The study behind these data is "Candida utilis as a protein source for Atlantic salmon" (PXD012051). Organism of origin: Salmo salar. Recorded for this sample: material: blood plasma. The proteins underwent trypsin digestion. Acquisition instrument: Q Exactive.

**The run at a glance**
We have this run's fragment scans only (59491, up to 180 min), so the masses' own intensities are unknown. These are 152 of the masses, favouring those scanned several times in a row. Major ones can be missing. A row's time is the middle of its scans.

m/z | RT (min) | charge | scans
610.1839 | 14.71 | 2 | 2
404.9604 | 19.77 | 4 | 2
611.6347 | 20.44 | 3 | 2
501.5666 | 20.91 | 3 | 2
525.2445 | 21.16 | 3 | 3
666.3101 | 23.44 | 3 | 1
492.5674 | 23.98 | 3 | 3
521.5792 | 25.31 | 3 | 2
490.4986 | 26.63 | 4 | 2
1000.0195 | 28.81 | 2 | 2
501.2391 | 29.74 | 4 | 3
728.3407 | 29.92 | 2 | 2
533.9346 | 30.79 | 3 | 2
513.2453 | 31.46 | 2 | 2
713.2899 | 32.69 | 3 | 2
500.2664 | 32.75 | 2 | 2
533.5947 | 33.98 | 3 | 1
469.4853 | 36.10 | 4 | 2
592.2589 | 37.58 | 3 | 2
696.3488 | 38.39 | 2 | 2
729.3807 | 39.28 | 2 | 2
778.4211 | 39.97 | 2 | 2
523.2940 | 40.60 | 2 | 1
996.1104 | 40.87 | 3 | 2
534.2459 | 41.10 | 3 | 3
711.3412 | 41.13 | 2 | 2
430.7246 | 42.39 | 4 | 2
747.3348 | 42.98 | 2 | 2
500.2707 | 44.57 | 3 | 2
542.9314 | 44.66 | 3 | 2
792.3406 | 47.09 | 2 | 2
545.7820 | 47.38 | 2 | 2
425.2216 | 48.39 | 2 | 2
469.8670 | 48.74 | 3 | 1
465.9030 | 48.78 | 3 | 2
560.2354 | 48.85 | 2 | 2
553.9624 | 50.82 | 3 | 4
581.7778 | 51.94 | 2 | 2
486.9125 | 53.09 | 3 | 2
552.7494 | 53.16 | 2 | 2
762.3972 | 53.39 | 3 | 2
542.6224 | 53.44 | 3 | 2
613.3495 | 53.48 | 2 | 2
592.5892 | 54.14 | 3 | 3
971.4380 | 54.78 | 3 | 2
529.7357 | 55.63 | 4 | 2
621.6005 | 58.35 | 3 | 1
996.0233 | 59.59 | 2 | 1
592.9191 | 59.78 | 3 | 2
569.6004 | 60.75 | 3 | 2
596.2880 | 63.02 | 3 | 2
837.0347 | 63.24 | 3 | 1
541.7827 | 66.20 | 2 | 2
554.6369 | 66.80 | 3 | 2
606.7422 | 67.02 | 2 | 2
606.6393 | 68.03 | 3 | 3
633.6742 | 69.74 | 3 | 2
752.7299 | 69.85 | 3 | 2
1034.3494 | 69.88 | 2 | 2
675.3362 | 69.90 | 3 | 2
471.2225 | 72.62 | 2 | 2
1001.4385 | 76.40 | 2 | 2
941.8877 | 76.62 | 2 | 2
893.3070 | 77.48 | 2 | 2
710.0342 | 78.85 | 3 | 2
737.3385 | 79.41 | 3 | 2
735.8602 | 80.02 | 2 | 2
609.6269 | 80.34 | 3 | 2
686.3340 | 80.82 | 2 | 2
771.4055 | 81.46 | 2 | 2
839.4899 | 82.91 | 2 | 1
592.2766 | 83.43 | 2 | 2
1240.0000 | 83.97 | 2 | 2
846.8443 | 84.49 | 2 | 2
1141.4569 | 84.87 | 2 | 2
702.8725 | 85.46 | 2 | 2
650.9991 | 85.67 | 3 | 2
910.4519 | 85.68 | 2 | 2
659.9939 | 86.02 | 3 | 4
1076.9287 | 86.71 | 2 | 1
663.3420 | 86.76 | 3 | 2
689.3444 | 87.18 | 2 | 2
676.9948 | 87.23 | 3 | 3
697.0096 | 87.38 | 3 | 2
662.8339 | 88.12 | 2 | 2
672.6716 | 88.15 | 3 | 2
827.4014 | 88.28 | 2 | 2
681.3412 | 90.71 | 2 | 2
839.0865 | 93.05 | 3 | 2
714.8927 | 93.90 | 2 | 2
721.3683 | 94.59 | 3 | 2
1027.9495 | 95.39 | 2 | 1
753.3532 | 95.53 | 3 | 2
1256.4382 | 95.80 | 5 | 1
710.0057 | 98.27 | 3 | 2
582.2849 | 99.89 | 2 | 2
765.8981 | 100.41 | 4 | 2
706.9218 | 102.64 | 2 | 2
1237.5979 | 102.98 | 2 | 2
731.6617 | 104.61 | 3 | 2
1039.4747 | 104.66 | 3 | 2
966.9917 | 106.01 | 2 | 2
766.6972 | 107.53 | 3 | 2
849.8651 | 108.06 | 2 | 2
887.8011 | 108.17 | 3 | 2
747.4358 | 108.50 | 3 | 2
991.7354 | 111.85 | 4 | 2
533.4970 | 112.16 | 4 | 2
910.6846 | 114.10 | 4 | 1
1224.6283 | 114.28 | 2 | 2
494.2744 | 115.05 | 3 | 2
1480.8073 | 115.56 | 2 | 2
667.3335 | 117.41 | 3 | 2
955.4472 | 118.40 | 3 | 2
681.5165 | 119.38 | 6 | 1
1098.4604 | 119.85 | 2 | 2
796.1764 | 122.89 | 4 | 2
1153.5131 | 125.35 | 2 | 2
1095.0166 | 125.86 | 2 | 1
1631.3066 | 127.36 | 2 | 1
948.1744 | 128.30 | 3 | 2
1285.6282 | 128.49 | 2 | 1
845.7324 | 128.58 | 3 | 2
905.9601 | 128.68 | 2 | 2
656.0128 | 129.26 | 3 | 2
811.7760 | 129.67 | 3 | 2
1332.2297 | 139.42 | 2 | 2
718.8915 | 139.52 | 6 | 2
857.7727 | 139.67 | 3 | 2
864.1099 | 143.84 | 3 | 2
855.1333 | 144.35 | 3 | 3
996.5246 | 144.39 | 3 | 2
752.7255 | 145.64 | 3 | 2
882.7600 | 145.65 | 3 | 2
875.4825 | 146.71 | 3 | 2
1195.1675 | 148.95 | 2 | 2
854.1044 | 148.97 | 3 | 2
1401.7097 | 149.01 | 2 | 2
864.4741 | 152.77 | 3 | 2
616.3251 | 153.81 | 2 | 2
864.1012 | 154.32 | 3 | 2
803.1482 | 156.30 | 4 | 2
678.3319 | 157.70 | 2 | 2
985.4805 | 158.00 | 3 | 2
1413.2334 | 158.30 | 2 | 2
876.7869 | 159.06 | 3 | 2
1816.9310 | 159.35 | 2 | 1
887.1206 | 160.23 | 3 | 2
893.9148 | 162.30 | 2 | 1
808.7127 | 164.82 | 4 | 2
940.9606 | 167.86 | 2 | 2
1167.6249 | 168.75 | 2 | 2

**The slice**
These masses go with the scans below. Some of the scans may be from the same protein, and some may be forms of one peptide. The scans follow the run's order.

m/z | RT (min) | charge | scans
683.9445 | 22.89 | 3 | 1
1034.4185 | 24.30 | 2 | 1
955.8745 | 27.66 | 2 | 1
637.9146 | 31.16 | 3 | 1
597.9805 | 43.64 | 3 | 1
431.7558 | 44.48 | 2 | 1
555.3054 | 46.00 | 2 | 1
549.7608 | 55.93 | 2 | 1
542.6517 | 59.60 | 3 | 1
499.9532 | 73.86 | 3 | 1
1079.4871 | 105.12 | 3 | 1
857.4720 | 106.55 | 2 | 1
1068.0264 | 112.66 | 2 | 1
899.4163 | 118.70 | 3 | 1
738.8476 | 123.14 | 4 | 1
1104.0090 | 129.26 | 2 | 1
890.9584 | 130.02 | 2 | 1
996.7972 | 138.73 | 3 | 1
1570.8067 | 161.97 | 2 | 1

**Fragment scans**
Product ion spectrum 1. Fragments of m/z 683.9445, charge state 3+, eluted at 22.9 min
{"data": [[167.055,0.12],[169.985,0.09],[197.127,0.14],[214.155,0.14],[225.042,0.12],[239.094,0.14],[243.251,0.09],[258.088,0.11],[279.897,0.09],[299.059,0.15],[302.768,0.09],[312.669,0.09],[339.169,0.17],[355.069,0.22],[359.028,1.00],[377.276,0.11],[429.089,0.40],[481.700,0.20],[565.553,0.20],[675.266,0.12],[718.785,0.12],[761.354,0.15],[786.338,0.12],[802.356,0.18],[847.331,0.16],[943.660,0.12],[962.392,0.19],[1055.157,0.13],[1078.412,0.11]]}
What it could be:
- QLDPC[Carbamidomethyl]SGNTDC[Carbamidomethyl]GN[Ammonia-loss]GQC[Carbamidomethyl]KR | very low, 25%
- QLDPC[Carbamidomethyl]SGNTDC[Carbamidomethyl]GNGQ[Ammonia-loss]C[Carbamidomethyl]KR | very low, 15%
Labelled peaks under the best match: 214.155 [a2]; 339.169 [b3-H2O]; 481.700 [y8^2]; 675.266 [y12^2]; 718.785 [y13^2]; 802.356 [y7]; 847.331 [y15^2]; 962.392 [y8]

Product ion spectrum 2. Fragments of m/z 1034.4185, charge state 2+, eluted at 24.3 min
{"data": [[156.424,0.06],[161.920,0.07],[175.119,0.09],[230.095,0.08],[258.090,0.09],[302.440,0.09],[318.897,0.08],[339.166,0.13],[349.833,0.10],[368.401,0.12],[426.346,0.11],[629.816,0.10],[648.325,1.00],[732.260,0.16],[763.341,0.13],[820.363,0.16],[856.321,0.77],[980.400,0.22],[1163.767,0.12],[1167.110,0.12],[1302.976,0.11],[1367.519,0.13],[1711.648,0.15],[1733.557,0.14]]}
What it could be:
- QLDPC[Carbamidomethyl]SGNTDC[Carbamidomethyl]GN[Deamidated]GQC[Carbamidomethyl]KR | fairly high, 90%
Labelled peaks: 175.119 [y1]; 230.095 [internal-PC[Carbamidomethyl]-CO]; 258.090 [internal-PC[Carbamidomethyl]]; 339.166 [b3-H2O]; 648.325 [y5]; 763.341 [y6]; 820.363 [y7]; 856.321 [y15^2]; 980.400 [y8]; 1367.519 [y12]; 1711.648 [y15]

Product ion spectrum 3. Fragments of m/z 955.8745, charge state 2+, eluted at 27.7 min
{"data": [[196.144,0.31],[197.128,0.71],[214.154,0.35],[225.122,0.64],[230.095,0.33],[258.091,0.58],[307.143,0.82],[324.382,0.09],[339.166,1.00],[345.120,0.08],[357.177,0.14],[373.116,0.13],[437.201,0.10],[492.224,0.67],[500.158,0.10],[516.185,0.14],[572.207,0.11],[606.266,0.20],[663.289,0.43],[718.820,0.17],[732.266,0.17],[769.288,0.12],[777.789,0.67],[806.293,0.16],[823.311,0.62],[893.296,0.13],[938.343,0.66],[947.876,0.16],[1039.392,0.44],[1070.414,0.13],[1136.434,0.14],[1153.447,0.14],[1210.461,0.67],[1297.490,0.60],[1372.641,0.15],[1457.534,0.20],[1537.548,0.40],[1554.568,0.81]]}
Relative to scan 2, this peptide measures about 157.09 Da lighter. Moved by the same mass, divided by the ion's charge: scan 2's y6 to 606.266 (y5 here), y7 to 663.289 (y6 here), y8 to 823.311 (y7 here), y15 to 1554.568 (y14 here), y15^2 to 777.789 (y14^2 here).
What it could be:
- QLDPC[Carbamidomethyl]SGNTDC[Carbamidomethyl]GNGQC[Carbamidomethyl]K | high, 99%
Labelled peaks: 214.154 [a2]; 225.122 [b2-NH3]; 230.095 [internal-PC[Carbamidomethyl]-CO]; 258.091 [internal-PC[Carbamidomethyl]]; 307.143 [y2]; 339.166 [b3-H2O]; 345.120 [internal-PC[Carbamidomethyl]S]; 357.177 [b3]; 373.116 [internal-DPC[Carbamidomethyl]]; 437.201 [b4-NH3]; 492.224 [y4]; 516.185 [internal-PC[Carbamidomethyl]SGN]; 606.266 [y5]; 663.289 [y6]; 777.789 [y14^2]; 806.293 [y7-NH3]; 823.311 [y7]; 938.343 [y8]; 1039.392 [y9]; 1070.414 [b10-H2O]; 1153.447 [y10]; 1210.461 [y11]; 1297.490 [y12]; 1457.534 [y13]; 1537.548 [y14-NH3]; 1554.568 [y14]

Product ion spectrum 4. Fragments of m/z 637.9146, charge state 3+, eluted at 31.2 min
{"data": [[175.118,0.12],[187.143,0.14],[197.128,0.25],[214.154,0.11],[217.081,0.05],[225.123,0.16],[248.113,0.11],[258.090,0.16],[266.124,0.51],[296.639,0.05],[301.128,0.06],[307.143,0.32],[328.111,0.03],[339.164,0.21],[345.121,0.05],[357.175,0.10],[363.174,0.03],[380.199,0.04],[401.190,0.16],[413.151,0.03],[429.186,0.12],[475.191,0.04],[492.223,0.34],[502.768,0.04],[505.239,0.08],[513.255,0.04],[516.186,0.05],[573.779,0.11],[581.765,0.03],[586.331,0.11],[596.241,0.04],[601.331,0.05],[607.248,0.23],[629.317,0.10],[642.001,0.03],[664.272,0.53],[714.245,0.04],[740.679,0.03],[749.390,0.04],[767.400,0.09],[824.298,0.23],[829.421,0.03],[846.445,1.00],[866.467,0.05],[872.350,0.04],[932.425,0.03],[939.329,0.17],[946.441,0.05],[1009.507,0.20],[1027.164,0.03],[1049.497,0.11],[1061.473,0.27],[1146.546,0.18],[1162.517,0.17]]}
Against scan 3, the neutral mass is about 0.99 Da heavier. Shared peaks include that scan's b3, y2 and y4. Shifted by that mass: that scan's y5 to 607.248, y6 to 664.272, y7 to 824.298, y8 to 939.329.
What it could be:
- QLDPC[Carbamidomethyl]SGNTDC[Carbamidomethyl]GN[Deamidated]GQC[Carbamidomethyl]K | high, 99%
Labelled peaks: 214.154 [a2]; 225.123 [b2-NH3]; 307.143 [y2]; 339.164 [b3-H2O]; 345.121 [internal-PC[Carbamidomethyl]S]; 357.175 [b3]; 475.191 [y4-NH3]; 492.223 [y4]; 516.186 [internal-PC[Carbamidomethyl]SGN]; 596.241 [b5-H2O]; 607.248 [y5]; 664.272 [y6]; 824.298 [y7]; 872.350 [b8]; 939.329 [y8]

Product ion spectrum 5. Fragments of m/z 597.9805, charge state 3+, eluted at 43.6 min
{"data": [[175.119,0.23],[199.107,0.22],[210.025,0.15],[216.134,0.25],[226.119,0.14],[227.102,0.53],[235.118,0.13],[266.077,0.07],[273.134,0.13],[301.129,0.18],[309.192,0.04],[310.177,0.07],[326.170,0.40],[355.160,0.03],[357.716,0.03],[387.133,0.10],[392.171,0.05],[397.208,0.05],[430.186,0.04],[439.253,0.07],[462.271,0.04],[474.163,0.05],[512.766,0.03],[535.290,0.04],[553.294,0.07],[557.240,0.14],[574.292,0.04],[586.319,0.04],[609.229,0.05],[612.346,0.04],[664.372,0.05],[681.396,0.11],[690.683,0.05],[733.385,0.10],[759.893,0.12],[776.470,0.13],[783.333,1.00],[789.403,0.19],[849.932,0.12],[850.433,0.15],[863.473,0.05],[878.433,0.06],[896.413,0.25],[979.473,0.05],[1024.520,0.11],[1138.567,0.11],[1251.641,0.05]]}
What it could be:
- SKPEVLNKLPEC[Carbamidomethyl]SYK | high, 99%
Labelled peaks: 199.107 [y3^2]; 216.134 [b2]; 310.177 [y2]; 326.170 [internal-PEV]; 387.133 [internal-PEC[Carbamidomethyl]]; 392.171 [y6^2]; 397.208 [y3]; 439.253 [internal-PEVL]; 474.163 [internal-PEC[Carbamidomethyl]S]; 512.766 [y8^2]; 553.294 [internal-PEVLN]; 557.240 [y4]; 681.396 [internal-PEVLNK]; 783.333 [y6]; 896.413 [y7]; 1024.520 [y8]; 1138.567 [y9]; 1251.641 [y10]

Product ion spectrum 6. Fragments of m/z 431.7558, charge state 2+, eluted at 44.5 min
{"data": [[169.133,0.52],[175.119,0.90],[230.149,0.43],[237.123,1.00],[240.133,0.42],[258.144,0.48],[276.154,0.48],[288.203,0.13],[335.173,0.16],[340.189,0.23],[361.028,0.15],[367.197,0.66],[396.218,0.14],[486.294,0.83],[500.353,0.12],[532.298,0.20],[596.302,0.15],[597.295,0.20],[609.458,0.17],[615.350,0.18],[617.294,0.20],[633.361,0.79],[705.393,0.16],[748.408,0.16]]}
What it could be:
- TKFPLEK | fairly high, 90%
Labelled peaks: 230.149 [b2]; 258.144 [y2-H2O]; 276.154 [y2]; 340.189 [internal-PLE]; 486.294 [y4]; 615.350 [y5-H2O]; 633.361 [y5]

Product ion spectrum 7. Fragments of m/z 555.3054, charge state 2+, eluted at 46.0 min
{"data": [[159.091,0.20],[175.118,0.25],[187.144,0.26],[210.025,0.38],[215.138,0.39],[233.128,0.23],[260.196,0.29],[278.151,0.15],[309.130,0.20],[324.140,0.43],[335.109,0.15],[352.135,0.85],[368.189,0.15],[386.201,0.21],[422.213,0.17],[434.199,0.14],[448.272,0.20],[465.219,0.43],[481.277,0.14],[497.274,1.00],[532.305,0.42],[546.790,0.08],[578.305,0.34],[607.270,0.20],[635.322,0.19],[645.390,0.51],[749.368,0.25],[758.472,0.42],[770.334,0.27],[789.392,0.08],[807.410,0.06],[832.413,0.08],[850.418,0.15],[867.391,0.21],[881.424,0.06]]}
What it could be:
- [Carbamyl]-GNHLIGNTIK | fairly high, 85%
Labelled peaks: 187.144 [internal-TI-CO]; 215.138 [internal-TI]; 260.196 [y2]; 324.140 [a3]; 335.109 [b3-NH3]; 352.135 [b3]; 386.201 [internal-IGNT]; 448.272 [y8^2]; 465.219 [b4]; 532.305 [y5]; 546.790 [p-NH3^2]; 578.305 [b5]; 635.322 [b6]; 645.390 [y6]; 749.368 [b7]; 758.472 [y7]; 832.413 [b8-H2O]; 850.418 [b8]

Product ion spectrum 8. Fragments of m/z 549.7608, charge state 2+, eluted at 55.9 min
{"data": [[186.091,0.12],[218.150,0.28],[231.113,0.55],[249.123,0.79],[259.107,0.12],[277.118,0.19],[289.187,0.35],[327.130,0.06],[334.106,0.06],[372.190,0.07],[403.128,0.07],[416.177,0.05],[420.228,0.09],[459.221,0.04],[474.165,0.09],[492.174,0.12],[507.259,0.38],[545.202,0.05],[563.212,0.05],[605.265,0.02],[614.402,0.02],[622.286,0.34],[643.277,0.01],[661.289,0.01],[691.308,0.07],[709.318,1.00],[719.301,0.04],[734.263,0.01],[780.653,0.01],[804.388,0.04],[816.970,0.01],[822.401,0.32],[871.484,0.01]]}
What it could be:
- EFLSDSMAAK | high, 99%
Labelled peaks: 218.150 [y2]; 249.123 [a2]; 259.107 [b2-H2O]; 277.118 [b2]; 289.187 [y3]; 334.106 [internal-DSM]; 372.190 [b3-H2O]; 420.228 [y4]; 459.221 [b4-H2O]; 507.259 [y5]; 605.265 [y6-NH3]; 622.286 [y6]; 691.308 [y7-H2O]; 709.318 [y7]; 804.388 [y8-H2O]; 822.401 [y8]

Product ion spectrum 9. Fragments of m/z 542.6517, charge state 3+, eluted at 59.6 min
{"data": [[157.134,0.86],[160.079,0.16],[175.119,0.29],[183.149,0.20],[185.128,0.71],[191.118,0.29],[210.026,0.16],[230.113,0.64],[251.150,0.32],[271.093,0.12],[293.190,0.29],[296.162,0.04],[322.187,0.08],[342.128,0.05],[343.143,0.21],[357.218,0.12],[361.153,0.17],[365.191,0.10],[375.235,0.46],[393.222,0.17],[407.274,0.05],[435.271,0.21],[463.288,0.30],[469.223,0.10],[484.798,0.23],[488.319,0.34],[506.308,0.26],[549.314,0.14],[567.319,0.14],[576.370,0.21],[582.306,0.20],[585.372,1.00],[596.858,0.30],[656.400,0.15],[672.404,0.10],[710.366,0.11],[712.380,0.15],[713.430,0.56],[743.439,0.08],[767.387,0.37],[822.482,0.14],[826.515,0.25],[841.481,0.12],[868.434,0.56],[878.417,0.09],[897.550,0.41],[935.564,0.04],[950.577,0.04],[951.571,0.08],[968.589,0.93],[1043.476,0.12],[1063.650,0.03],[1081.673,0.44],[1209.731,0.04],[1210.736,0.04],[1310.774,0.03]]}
What it could be:
- LAMTQIAAIHISTKK | high, 99%
Labelled peaks: 157.134 [a2]; 185.128 [b2]; 230.113 [internal-TQ]; 251.150 [internal-IH]; 322.187 [internal-AIH]; 343.143 [internal-MTQ-H2O]; 357.218 [y6^2]; 361.153 [internal-MTQ]; 393.222 [internal-AAIH]; 463.288 [y4]; 484.798 [y9^2]; 576.370 [y5]; 596.858 [y11-NH3^2]; 713.430 [y6]; 826.515 [y7]; 897.550 [y8]; 950.577 [y9-H2O]; 951.571 [y9-NH3]; 968.589 [y9]; 1081.673 [y10]; 1209.731 [y11]; 1210.736 [y11 13C]; 1310.774 [y12]
Likely co-fragmented peptide: AILHNYSEDPITVR, charge 3, m/z 543.29; its peaks: 175.119 [y1]; 375.235 [y3]; 435.271 [b4]; 488.319 [y4]; 549.314 [b5]; 585.372 [y5]; 712.380 [b6]; 1043.476 [b9]

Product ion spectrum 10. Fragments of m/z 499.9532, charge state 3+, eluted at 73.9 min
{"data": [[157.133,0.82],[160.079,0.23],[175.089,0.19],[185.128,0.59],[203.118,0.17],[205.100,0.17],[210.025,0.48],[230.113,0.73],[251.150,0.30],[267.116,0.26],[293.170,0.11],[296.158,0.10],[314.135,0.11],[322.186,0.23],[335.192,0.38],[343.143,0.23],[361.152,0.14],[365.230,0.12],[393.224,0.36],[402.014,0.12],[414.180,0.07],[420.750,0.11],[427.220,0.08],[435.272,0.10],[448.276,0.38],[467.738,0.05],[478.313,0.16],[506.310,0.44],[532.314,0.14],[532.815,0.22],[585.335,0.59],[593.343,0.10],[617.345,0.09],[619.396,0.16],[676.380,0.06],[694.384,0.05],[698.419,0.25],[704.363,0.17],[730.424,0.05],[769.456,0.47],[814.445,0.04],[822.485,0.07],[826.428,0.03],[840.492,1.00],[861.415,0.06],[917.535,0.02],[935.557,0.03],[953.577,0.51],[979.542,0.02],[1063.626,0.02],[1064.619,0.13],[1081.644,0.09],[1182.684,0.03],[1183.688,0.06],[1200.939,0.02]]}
Compared with scan 9, this peptide measures about 128.10 Da lighter. The peaks in common include that scan's b2. Moved by the same mass, divided by the ion's charge: that scan's y4 to 335.192 (y3 here), y5 to 448.276 (y4 here), y6 to 585.335 (y5 here), y6^2 to 293.170 (y5^2 here), y7 to 698.419 (y6 here).
What it could be:
- LAMTQIAAIHISTK | high, 99%
Labelled peaks: 157.133 [a2]; 185.128 [b2]; 230.113 [internal-TQ]; 251.150 [internal-IH]; 293.170 [y5^2]; 322.186 [internal-AIH]; 335.192 [y3]; 343.143 [internal-MTQ-H2O]; 361.152 [internal-MTQ]; 393.224 [internal-AAIH]; 420.750 [y8^2]; 435.272 [internal-AIHI]; 448.276 [y4]; 532.314 [y10-H2O^2]; 585.335 [y5]; 676.380 [b13^2]; 698.419 [y6]; 769.456 [y7]; 822.485 [y8-H2O]; 840.492 [y8]; 953.577 [y9]; 1063.626 [y10-H2O]; 1064.619 [y10-NH3]; 1081.644 [y10]; 1182.684 [y11]

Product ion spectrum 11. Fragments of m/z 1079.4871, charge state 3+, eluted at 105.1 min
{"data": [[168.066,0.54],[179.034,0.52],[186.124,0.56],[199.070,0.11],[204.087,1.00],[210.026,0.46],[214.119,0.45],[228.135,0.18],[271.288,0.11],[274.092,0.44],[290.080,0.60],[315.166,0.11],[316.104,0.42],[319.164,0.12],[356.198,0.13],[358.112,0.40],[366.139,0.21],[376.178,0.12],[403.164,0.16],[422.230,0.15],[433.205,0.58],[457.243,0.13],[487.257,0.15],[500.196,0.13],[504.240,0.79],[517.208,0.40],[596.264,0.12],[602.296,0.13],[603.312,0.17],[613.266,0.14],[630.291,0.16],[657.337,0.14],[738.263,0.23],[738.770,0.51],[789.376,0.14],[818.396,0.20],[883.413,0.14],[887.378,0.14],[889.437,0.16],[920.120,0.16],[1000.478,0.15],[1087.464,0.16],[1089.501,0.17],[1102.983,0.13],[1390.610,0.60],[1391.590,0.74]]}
What it could be:
- C[Carbamidomethyl]EINIQDDVMTVNVNVGEDAEASQVAGGKDG selected as M+2 | very low, 35%
- C[Carbamidomethyl]EINIQDDVMTVN[Deamidated]VNVGEDAEASQVAGGKDG selected as M+1 | very low, 30%
- C[Carbamidomethyl]EINIQDDVMTVNVN[Deamidated]VGEDAEASQVAGGKDG selected as M+1 | very low, 25%
Labelled peaks under the best match: 228.135 [internal-VAG]; 290.080 [b2]; 315.166 [internal-TVN]; 319.164 [y3]; 376.178 [y4]; 403.164 [b3]; 433.205 [y5]; 504.240 [y6]; 517.208 [b4]; 602.296 [a5]; 603.312 [y7]; 613.266 [b5-NH3]; 630.291 [b5]; 818.396 [y9]; 889.437 [y10]; 1000.478 [y11-H2O]; 1087.464 [b9]; 1089.501 [y12]; 1390.610 [y15]

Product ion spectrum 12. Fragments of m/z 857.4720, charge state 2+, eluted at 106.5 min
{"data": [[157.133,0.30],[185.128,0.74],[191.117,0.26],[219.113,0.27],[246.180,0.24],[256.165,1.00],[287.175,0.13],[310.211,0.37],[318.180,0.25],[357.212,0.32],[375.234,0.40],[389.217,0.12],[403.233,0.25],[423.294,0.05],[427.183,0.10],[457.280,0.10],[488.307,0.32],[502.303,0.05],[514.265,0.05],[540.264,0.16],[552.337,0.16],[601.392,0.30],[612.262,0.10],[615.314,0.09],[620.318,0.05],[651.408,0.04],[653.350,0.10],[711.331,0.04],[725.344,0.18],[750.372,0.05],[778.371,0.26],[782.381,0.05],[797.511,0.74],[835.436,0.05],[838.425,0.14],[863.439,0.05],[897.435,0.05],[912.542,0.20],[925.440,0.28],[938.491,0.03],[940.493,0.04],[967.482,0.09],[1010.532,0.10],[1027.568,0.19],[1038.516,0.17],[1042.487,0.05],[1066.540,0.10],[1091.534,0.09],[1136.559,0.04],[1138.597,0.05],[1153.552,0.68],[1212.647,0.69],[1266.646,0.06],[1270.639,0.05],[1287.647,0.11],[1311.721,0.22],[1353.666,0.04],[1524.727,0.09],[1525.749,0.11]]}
What it could be:
- ALAFVGQDDPVLIEVK | high, 99%
Labelled peaks: 157.133 [a2]; 185.128 [b2]; 191.117 [internal-AF-CO]; 219.113 [internal-AF]; 246.180 [y2]; 256.165 [b3]; 310.211 [internal-PVL]; 318.180 [internal-AFV]; 357.212 [y3-H2O]; 403.233 [b4]; 423.294 [internal-PVLI]; 427.183 [internal-DDPV]; 488.307 [y4]; 502.303 [b5]; 552.337 [internal-PVLIE]; 601.392 [y5]; 651.408 [internal-PVLIEV]; 797.511 [y7]; 912.542 [y8]; 1010.532 [y9-NH3]; 1027.568 [y9]; 1138.597 [y10-NH3]; 1212.647 [y11]; 1311.721 [y12]

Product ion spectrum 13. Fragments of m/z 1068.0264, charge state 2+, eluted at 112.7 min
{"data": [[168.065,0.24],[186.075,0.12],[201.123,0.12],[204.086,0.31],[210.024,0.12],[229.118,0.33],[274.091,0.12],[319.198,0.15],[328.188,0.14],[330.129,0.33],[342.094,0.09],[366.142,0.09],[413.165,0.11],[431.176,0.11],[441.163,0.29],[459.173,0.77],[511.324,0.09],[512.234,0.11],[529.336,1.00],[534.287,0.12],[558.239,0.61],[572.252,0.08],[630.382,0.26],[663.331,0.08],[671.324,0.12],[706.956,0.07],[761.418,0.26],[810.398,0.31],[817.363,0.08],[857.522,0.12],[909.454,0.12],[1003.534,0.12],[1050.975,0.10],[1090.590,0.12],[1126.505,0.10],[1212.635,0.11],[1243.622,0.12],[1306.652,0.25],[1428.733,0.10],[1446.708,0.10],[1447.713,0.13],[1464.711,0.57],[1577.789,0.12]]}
What it could be:
- N[Deamidated]DVEVIGTSESLEMTPLATK | high, 98%
Labelled peaks: 201.123 [internal-SL]; 229.118 [internal-VE]; 319.198 [y3]; 328.188 [internal-VEV]; 330.129 [b3]; 431.176 [a4]; 441.163 [b4-H2O]; 459.173 [b4]; 511.324 [y5-H2O]; 529.336 [y5]; 558.239 [b5]; 630.382 [y6]; 671.324 [b6]; 761.418 [y7]; 1003.534 [y9]; 1090.590 [y10]; 1306.652 [y12]; 1446.708 [y14-H2O]; 1447.713 [y14-NH3]; 1464.711 [y14]; 1577.789 [y15]

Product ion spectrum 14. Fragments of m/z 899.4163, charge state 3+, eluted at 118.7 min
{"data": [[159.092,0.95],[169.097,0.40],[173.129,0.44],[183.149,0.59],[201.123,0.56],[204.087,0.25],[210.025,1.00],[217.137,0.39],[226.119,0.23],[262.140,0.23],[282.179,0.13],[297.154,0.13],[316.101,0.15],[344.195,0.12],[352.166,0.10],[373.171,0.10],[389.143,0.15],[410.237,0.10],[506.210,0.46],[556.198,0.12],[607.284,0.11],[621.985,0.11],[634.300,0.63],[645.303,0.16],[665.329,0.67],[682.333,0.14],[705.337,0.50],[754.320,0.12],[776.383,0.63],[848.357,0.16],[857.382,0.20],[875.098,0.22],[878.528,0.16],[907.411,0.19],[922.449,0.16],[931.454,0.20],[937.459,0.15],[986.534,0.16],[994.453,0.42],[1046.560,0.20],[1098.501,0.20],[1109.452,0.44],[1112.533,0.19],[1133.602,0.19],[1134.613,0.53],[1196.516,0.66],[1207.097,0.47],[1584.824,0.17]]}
What it could be:
- ISNSWDMFKEFLSDSMAAKDEDK selected as M+2 | fairly high, 90%
Labelled peaks: 159.092 [immonium W]; 173.129 [a2]; 201.123 [b2]; 262.140 [y2]; 297.154 [b3-H2O]; 373.171 [y3-H2O]; 389.143 [internal-SWD]; 506.210 [y4]; 634.300 [y5]; 705.337 [y6]; 776.383 [y7]; 907.411 [y8]; 994.453 [y9]; 1196.516 [y11]

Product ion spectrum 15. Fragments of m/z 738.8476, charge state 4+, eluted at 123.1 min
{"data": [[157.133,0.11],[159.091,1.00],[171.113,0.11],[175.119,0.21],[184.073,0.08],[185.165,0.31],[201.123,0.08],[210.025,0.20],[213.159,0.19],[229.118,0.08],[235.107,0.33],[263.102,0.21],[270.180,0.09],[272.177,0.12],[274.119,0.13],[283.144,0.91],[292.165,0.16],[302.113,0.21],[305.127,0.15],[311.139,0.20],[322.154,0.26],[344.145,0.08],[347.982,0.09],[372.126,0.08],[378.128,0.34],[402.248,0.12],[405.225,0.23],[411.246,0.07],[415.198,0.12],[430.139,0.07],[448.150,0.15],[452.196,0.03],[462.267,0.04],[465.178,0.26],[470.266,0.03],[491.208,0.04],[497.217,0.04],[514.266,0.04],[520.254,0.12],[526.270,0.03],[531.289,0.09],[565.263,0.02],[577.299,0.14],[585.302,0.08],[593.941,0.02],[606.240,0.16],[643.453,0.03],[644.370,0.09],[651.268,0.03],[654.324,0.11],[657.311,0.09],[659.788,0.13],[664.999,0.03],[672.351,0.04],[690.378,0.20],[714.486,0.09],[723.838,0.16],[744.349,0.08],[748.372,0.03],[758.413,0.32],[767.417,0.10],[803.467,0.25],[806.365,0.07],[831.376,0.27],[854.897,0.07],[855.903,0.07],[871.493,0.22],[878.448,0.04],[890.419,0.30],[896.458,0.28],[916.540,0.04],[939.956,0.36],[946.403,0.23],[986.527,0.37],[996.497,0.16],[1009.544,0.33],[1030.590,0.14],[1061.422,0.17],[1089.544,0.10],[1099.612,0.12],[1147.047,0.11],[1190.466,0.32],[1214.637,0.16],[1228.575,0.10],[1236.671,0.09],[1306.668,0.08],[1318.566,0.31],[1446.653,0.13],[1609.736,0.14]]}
What it could be:
- YFWYDWIVAVYKKEDDSSHDMVR | high, 99%
Labelled peaks: 159.091 [immonium W]; 171.113 [internal-VA]; 175.119 [y1]; 185.165 [internal-IV-CO]; 213.159 [internal-IV]; 270.180 [internal-VAV]; 274.119 [internal-DW-CO]; 283.144 [a2]; 292.165 [internal-YK]; 302.113 [internal-DW]; 311.139 [b2]; 405.225 [y3]; 415.198 [internal-DWI]; 462.267 [internal-AVYK]; 465.178 [internal-WYD]; 497.217 [b3]; 514.266 [internal-DWIV]; 520.254 [y4]; 593.941 [y15^3]; 651.268 [y11-NH3^2]; 657.311 [y5]; 659.788 [y11^2]; 723.838 [y12^2]; 744.349 [y6]; 831.376 [y7]; 854.897 [y14^2]; 890.419 [y15^2]; 939.956 [y16^2]; 946.403 [y8]; 996.497 [y17^2]; 1061.422 [y9]; 1089.544 [y18^2]; 1147.047 [y19^2]; 1190.466 [y10]; 1228.575 [y20^2]; 1318.566 [y11]; 1446.653 [y12]; 1609.736 [y13]

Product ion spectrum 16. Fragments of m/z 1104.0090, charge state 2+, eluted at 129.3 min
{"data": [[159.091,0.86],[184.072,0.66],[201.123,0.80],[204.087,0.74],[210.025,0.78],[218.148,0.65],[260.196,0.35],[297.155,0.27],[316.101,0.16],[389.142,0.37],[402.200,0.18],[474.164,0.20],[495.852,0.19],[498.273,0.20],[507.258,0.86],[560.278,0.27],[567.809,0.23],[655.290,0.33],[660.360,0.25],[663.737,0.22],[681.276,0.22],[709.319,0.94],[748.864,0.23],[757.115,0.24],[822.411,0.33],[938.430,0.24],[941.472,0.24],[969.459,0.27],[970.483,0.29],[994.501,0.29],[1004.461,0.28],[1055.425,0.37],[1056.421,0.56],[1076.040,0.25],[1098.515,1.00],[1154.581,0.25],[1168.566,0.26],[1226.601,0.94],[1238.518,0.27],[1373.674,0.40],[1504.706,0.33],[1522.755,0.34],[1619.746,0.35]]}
Compared with scan 8, the neutral mass is about 1108.50 Da heavier. Recurring here: scan 8's y2, y5, y7 and y8.
What it could be:
- ISNSWDMFKEFLSDSMAAK | high, 99%
Labelled peaks: 159.091 [immonium W]; 201.123 [b2]; 218.148 [y2]; 297.155 [b3-H2O]; 389.142 [internal-SWD]; 402.200 [b4]; 507.258 [y5]; 709.319 [y7]; 822.411 [y8]; 938.430 [y16-NH3^2]; 969.459 [y9]; 1098.515 [y10]; 1226.601 [y11]; 1373.674 [y12]; 1504.706 [y13]; 1619.746 [y14]

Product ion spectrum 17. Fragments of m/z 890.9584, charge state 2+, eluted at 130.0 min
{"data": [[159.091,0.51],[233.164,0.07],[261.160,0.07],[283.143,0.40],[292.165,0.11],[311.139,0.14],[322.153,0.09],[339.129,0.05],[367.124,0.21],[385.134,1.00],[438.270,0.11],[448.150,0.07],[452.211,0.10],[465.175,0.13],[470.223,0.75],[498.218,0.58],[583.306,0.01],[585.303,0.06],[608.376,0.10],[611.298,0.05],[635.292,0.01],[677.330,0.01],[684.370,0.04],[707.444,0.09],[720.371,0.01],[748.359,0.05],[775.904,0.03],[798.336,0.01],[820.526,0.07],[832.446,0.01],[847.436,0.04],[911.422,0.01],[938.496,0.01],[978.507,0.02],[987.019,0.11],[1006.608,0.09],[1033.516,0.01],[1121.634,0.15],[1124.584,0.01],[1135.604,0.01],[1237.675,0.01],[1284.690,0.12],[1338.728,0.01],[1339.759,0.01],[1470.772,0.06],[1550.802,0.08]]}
What it could be:
- YFWYDWIVAVYKK | high, 99%
Labelled peaks: 159.091 [immonium W]; 283.143 [a2]; 311.139 [b2]; 438.270 [y3]; 465.175 [internal-WYD]; 608.376 [y5]; 707.444 [y6]; 820.526 [y7]; 1006.608 [y8]; 1121.634 [y9]; 1284.690 [y10]; 1470.772 [y11]

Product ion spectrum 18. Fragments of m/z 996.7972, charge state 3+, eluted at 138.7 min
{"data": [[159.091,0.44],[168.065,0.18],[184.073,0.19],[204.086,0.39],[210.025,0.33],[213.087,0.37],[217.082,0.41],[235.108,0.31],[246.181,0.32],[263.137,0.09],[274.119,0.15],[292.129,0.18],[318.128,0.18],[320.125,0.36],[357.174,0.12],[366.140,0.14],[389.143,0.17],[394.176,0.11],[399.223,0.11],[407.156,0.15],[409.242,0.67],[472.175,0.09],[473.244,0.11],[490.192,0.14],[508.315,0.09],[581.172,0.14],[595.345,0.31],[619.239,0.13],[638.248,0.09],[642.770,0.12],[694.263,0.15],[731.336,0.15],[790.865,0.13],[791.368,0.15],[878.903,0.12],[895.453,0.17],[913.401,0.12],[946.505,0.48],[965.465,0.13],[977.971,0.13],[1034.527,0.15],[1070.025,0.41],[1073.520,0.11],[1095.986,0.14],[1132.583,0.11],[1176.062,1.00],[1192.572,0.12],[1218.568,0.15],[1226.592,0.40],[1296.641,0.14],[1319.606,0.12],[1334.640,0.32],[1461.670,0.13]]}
What it could be:
- DGFSETPDALIRN[Deamidated]DC[Carbamidomethyl]YWGFFSVYVK selected as M+1 | fairly high, 90%
Labelled peaks: 159.091 [immonium W]; 213.087 [internal-PD]; 217.082 [internal-SE]; 235.108 [internal-FS]; 246.181 [y2]; 263.137 [internal-VY]; 292.129 [a3]; 318.128 [internal-SET]; 320.125 [b3]; 389.143 [b4-H2O]; 407.156 [b4]; 409.242 [y3]; 508.315 [y4]; 595.345 [y5]; 619.239 [b6-H2O]; 946.505 [y8]; 977.971 [y15^2]; 1070.025 [y17^2]; 1132.583 [y9]; 1176.062 [y19^2]; 1226.592 [y20^2]

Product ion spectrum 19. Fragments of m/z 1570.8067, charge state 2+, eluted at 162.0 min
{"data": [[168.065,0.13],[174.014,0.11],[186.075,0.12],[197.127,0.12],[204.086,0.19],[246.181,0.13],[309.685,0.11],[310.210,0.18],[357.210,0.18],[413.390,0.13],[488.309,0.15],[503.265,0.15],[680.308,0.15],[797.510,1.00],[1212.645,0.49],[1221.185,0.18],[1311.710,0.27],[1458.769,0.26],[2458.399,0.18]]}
Against scan 12, the neutral mass is about 1426.67 Da heavier. Recurring here: scan 12's y2, y4, y7, y11 and y12.
What it could be:
- YGPAFGGFAGAAVNFALAFVGQDDPVLIEVK | low, 60%
Labelled peaks: 197.127 [internal-PV]; 246.181 [y2]; 310.210 [internal-PVL]; 357.210 [y3-H2O]; 488.309 [y4]; 797.510 [y7]; 1212.645 [y11]; 1311.710 [y12]; 1458.769 [y13]

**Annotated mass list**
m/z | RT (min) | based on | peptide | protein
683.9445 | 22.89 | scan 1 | QLDPC[Carbamidomethyl]SGNTDC[Carbamidomethyl]GN[Ammonia-loss]GQC[Carbamidomethyl]KR (only a guess) | EGF-like domain-containing protein (A0A1S3S0Q1), if the peptide is right
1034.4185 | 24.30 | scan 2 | QLDPC[Carbamidomethyl]SGNTDC[Carbamidomethyl]GN[Deamidated]GQC[Carbamidomethyl]KR | EGF-like domain-containing protein (A0A1S3S0Q1)
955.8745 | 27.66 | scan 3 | QLDPC[Carbamidomethyl]SGNTDC[Carbamidomethyl]GNGQC[Carbamidomethyl]K | EGF-like domain-containing protein (A0A1S3S0Q1)
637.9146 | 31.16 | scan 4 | QLDPC[Carbamidomethyl]SGNTDC[Carbamidomethyl]GN[Deamidated]GQC[Carbamidomethyl]K | EGF-like domain-containing protein (A0A1S3S0Q1)
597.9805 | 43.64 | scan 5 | SKPEVLNKLPEC[Carbamidomethyl]SYK | EGF-like domain-containing protein (A0A1S3S0Q1)
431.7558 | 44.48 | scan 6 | TKFPLEK | EGF-like domain-containing protein (A0A1S3S0Q1)
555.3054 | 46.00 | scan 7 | [Carbamyl]-GNHLIGNTIK | EGF-like domain-containing protein (A0A1S3S0Q1)
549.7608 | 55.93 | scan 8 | EFLSDSMAAK | EGF-like domain-containing protein (A0A1S3S0Q1)
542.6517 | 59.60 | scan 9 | LAMTQIAAIHISTKK | EGF-like domain-containing protein (A0A1S3S0Q1)
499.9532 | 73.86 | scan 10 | LAMTQIAAIHISTK | EGF-like domain-containing protein (A0A1S3S0Q1)
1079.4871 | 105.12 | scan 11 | C[Carbamidomethyl]EINIQDDVMTVNVNVGEDAEASQVAGGKDG selected as M+2 (uncertain) | EGF-like domain-containing protein (A0A1S3S0Q1)
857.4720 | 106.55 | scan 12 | ALAFVGQDDPVLIEVK | EGF-like domain-containing protein (A0A1S3S0Q1)
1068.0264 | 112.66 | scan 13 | N[Deamidated]DVEVIGTSESLEMTPLATK | EGF-like domain-containing protein (A0A1S3S0Q1)
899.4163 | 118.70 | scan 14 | ISNSWDMFKEFLSDSMAAKDEDK selected as M+2 | EGF-like domain-containing protein (A0A1S3S0Q1)
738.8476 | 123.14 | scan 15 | YFWYDWIVAVYKKEDDSSHDMVR | EGF-like domain-containing protein (A0A1S3S0Q1)
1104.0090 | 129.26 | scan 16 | ISNSWDMFKEFLSDSMAAK | EGF-like domain-containing protein (A0A1S3S0Q1)
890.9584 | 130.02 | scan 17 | YFWYDWIVAVYKK | EGF-like domain-containing protein (A0A1S3S0Q1)
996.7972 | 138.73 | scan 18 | DGFSETPDALIRN[Deamidated]DC[Carbamidomethyl]YWGFFSVYVK selected as M+1 | EGF-like domain-containing protein (A0A1S3S0Q1)
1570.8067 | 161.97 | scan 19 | YGPAFGGFAGAAVNFALAFVGQDDPVLIEVK (uncertain) | EGF-like domain-containing protein (A0A1S3S0Q1), if the peptide is right

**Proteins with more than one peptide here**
- Scans 2, 3, 4, 5, 6, 7, 8, 9, 10, 11, 12, 13, 14, 15, 16, 17 and 18: 16 peptides of EGF-like domain-containing protein (LOC106606371, A0A1S3S0Q1). These scans cover residues 88-103, 143-165, 283-302, 311-333, 335-341, 352-361, 374-388, 399-438, 445-462 and 482-512 of its 512 residues. Scans 1 and 19 may belong here too.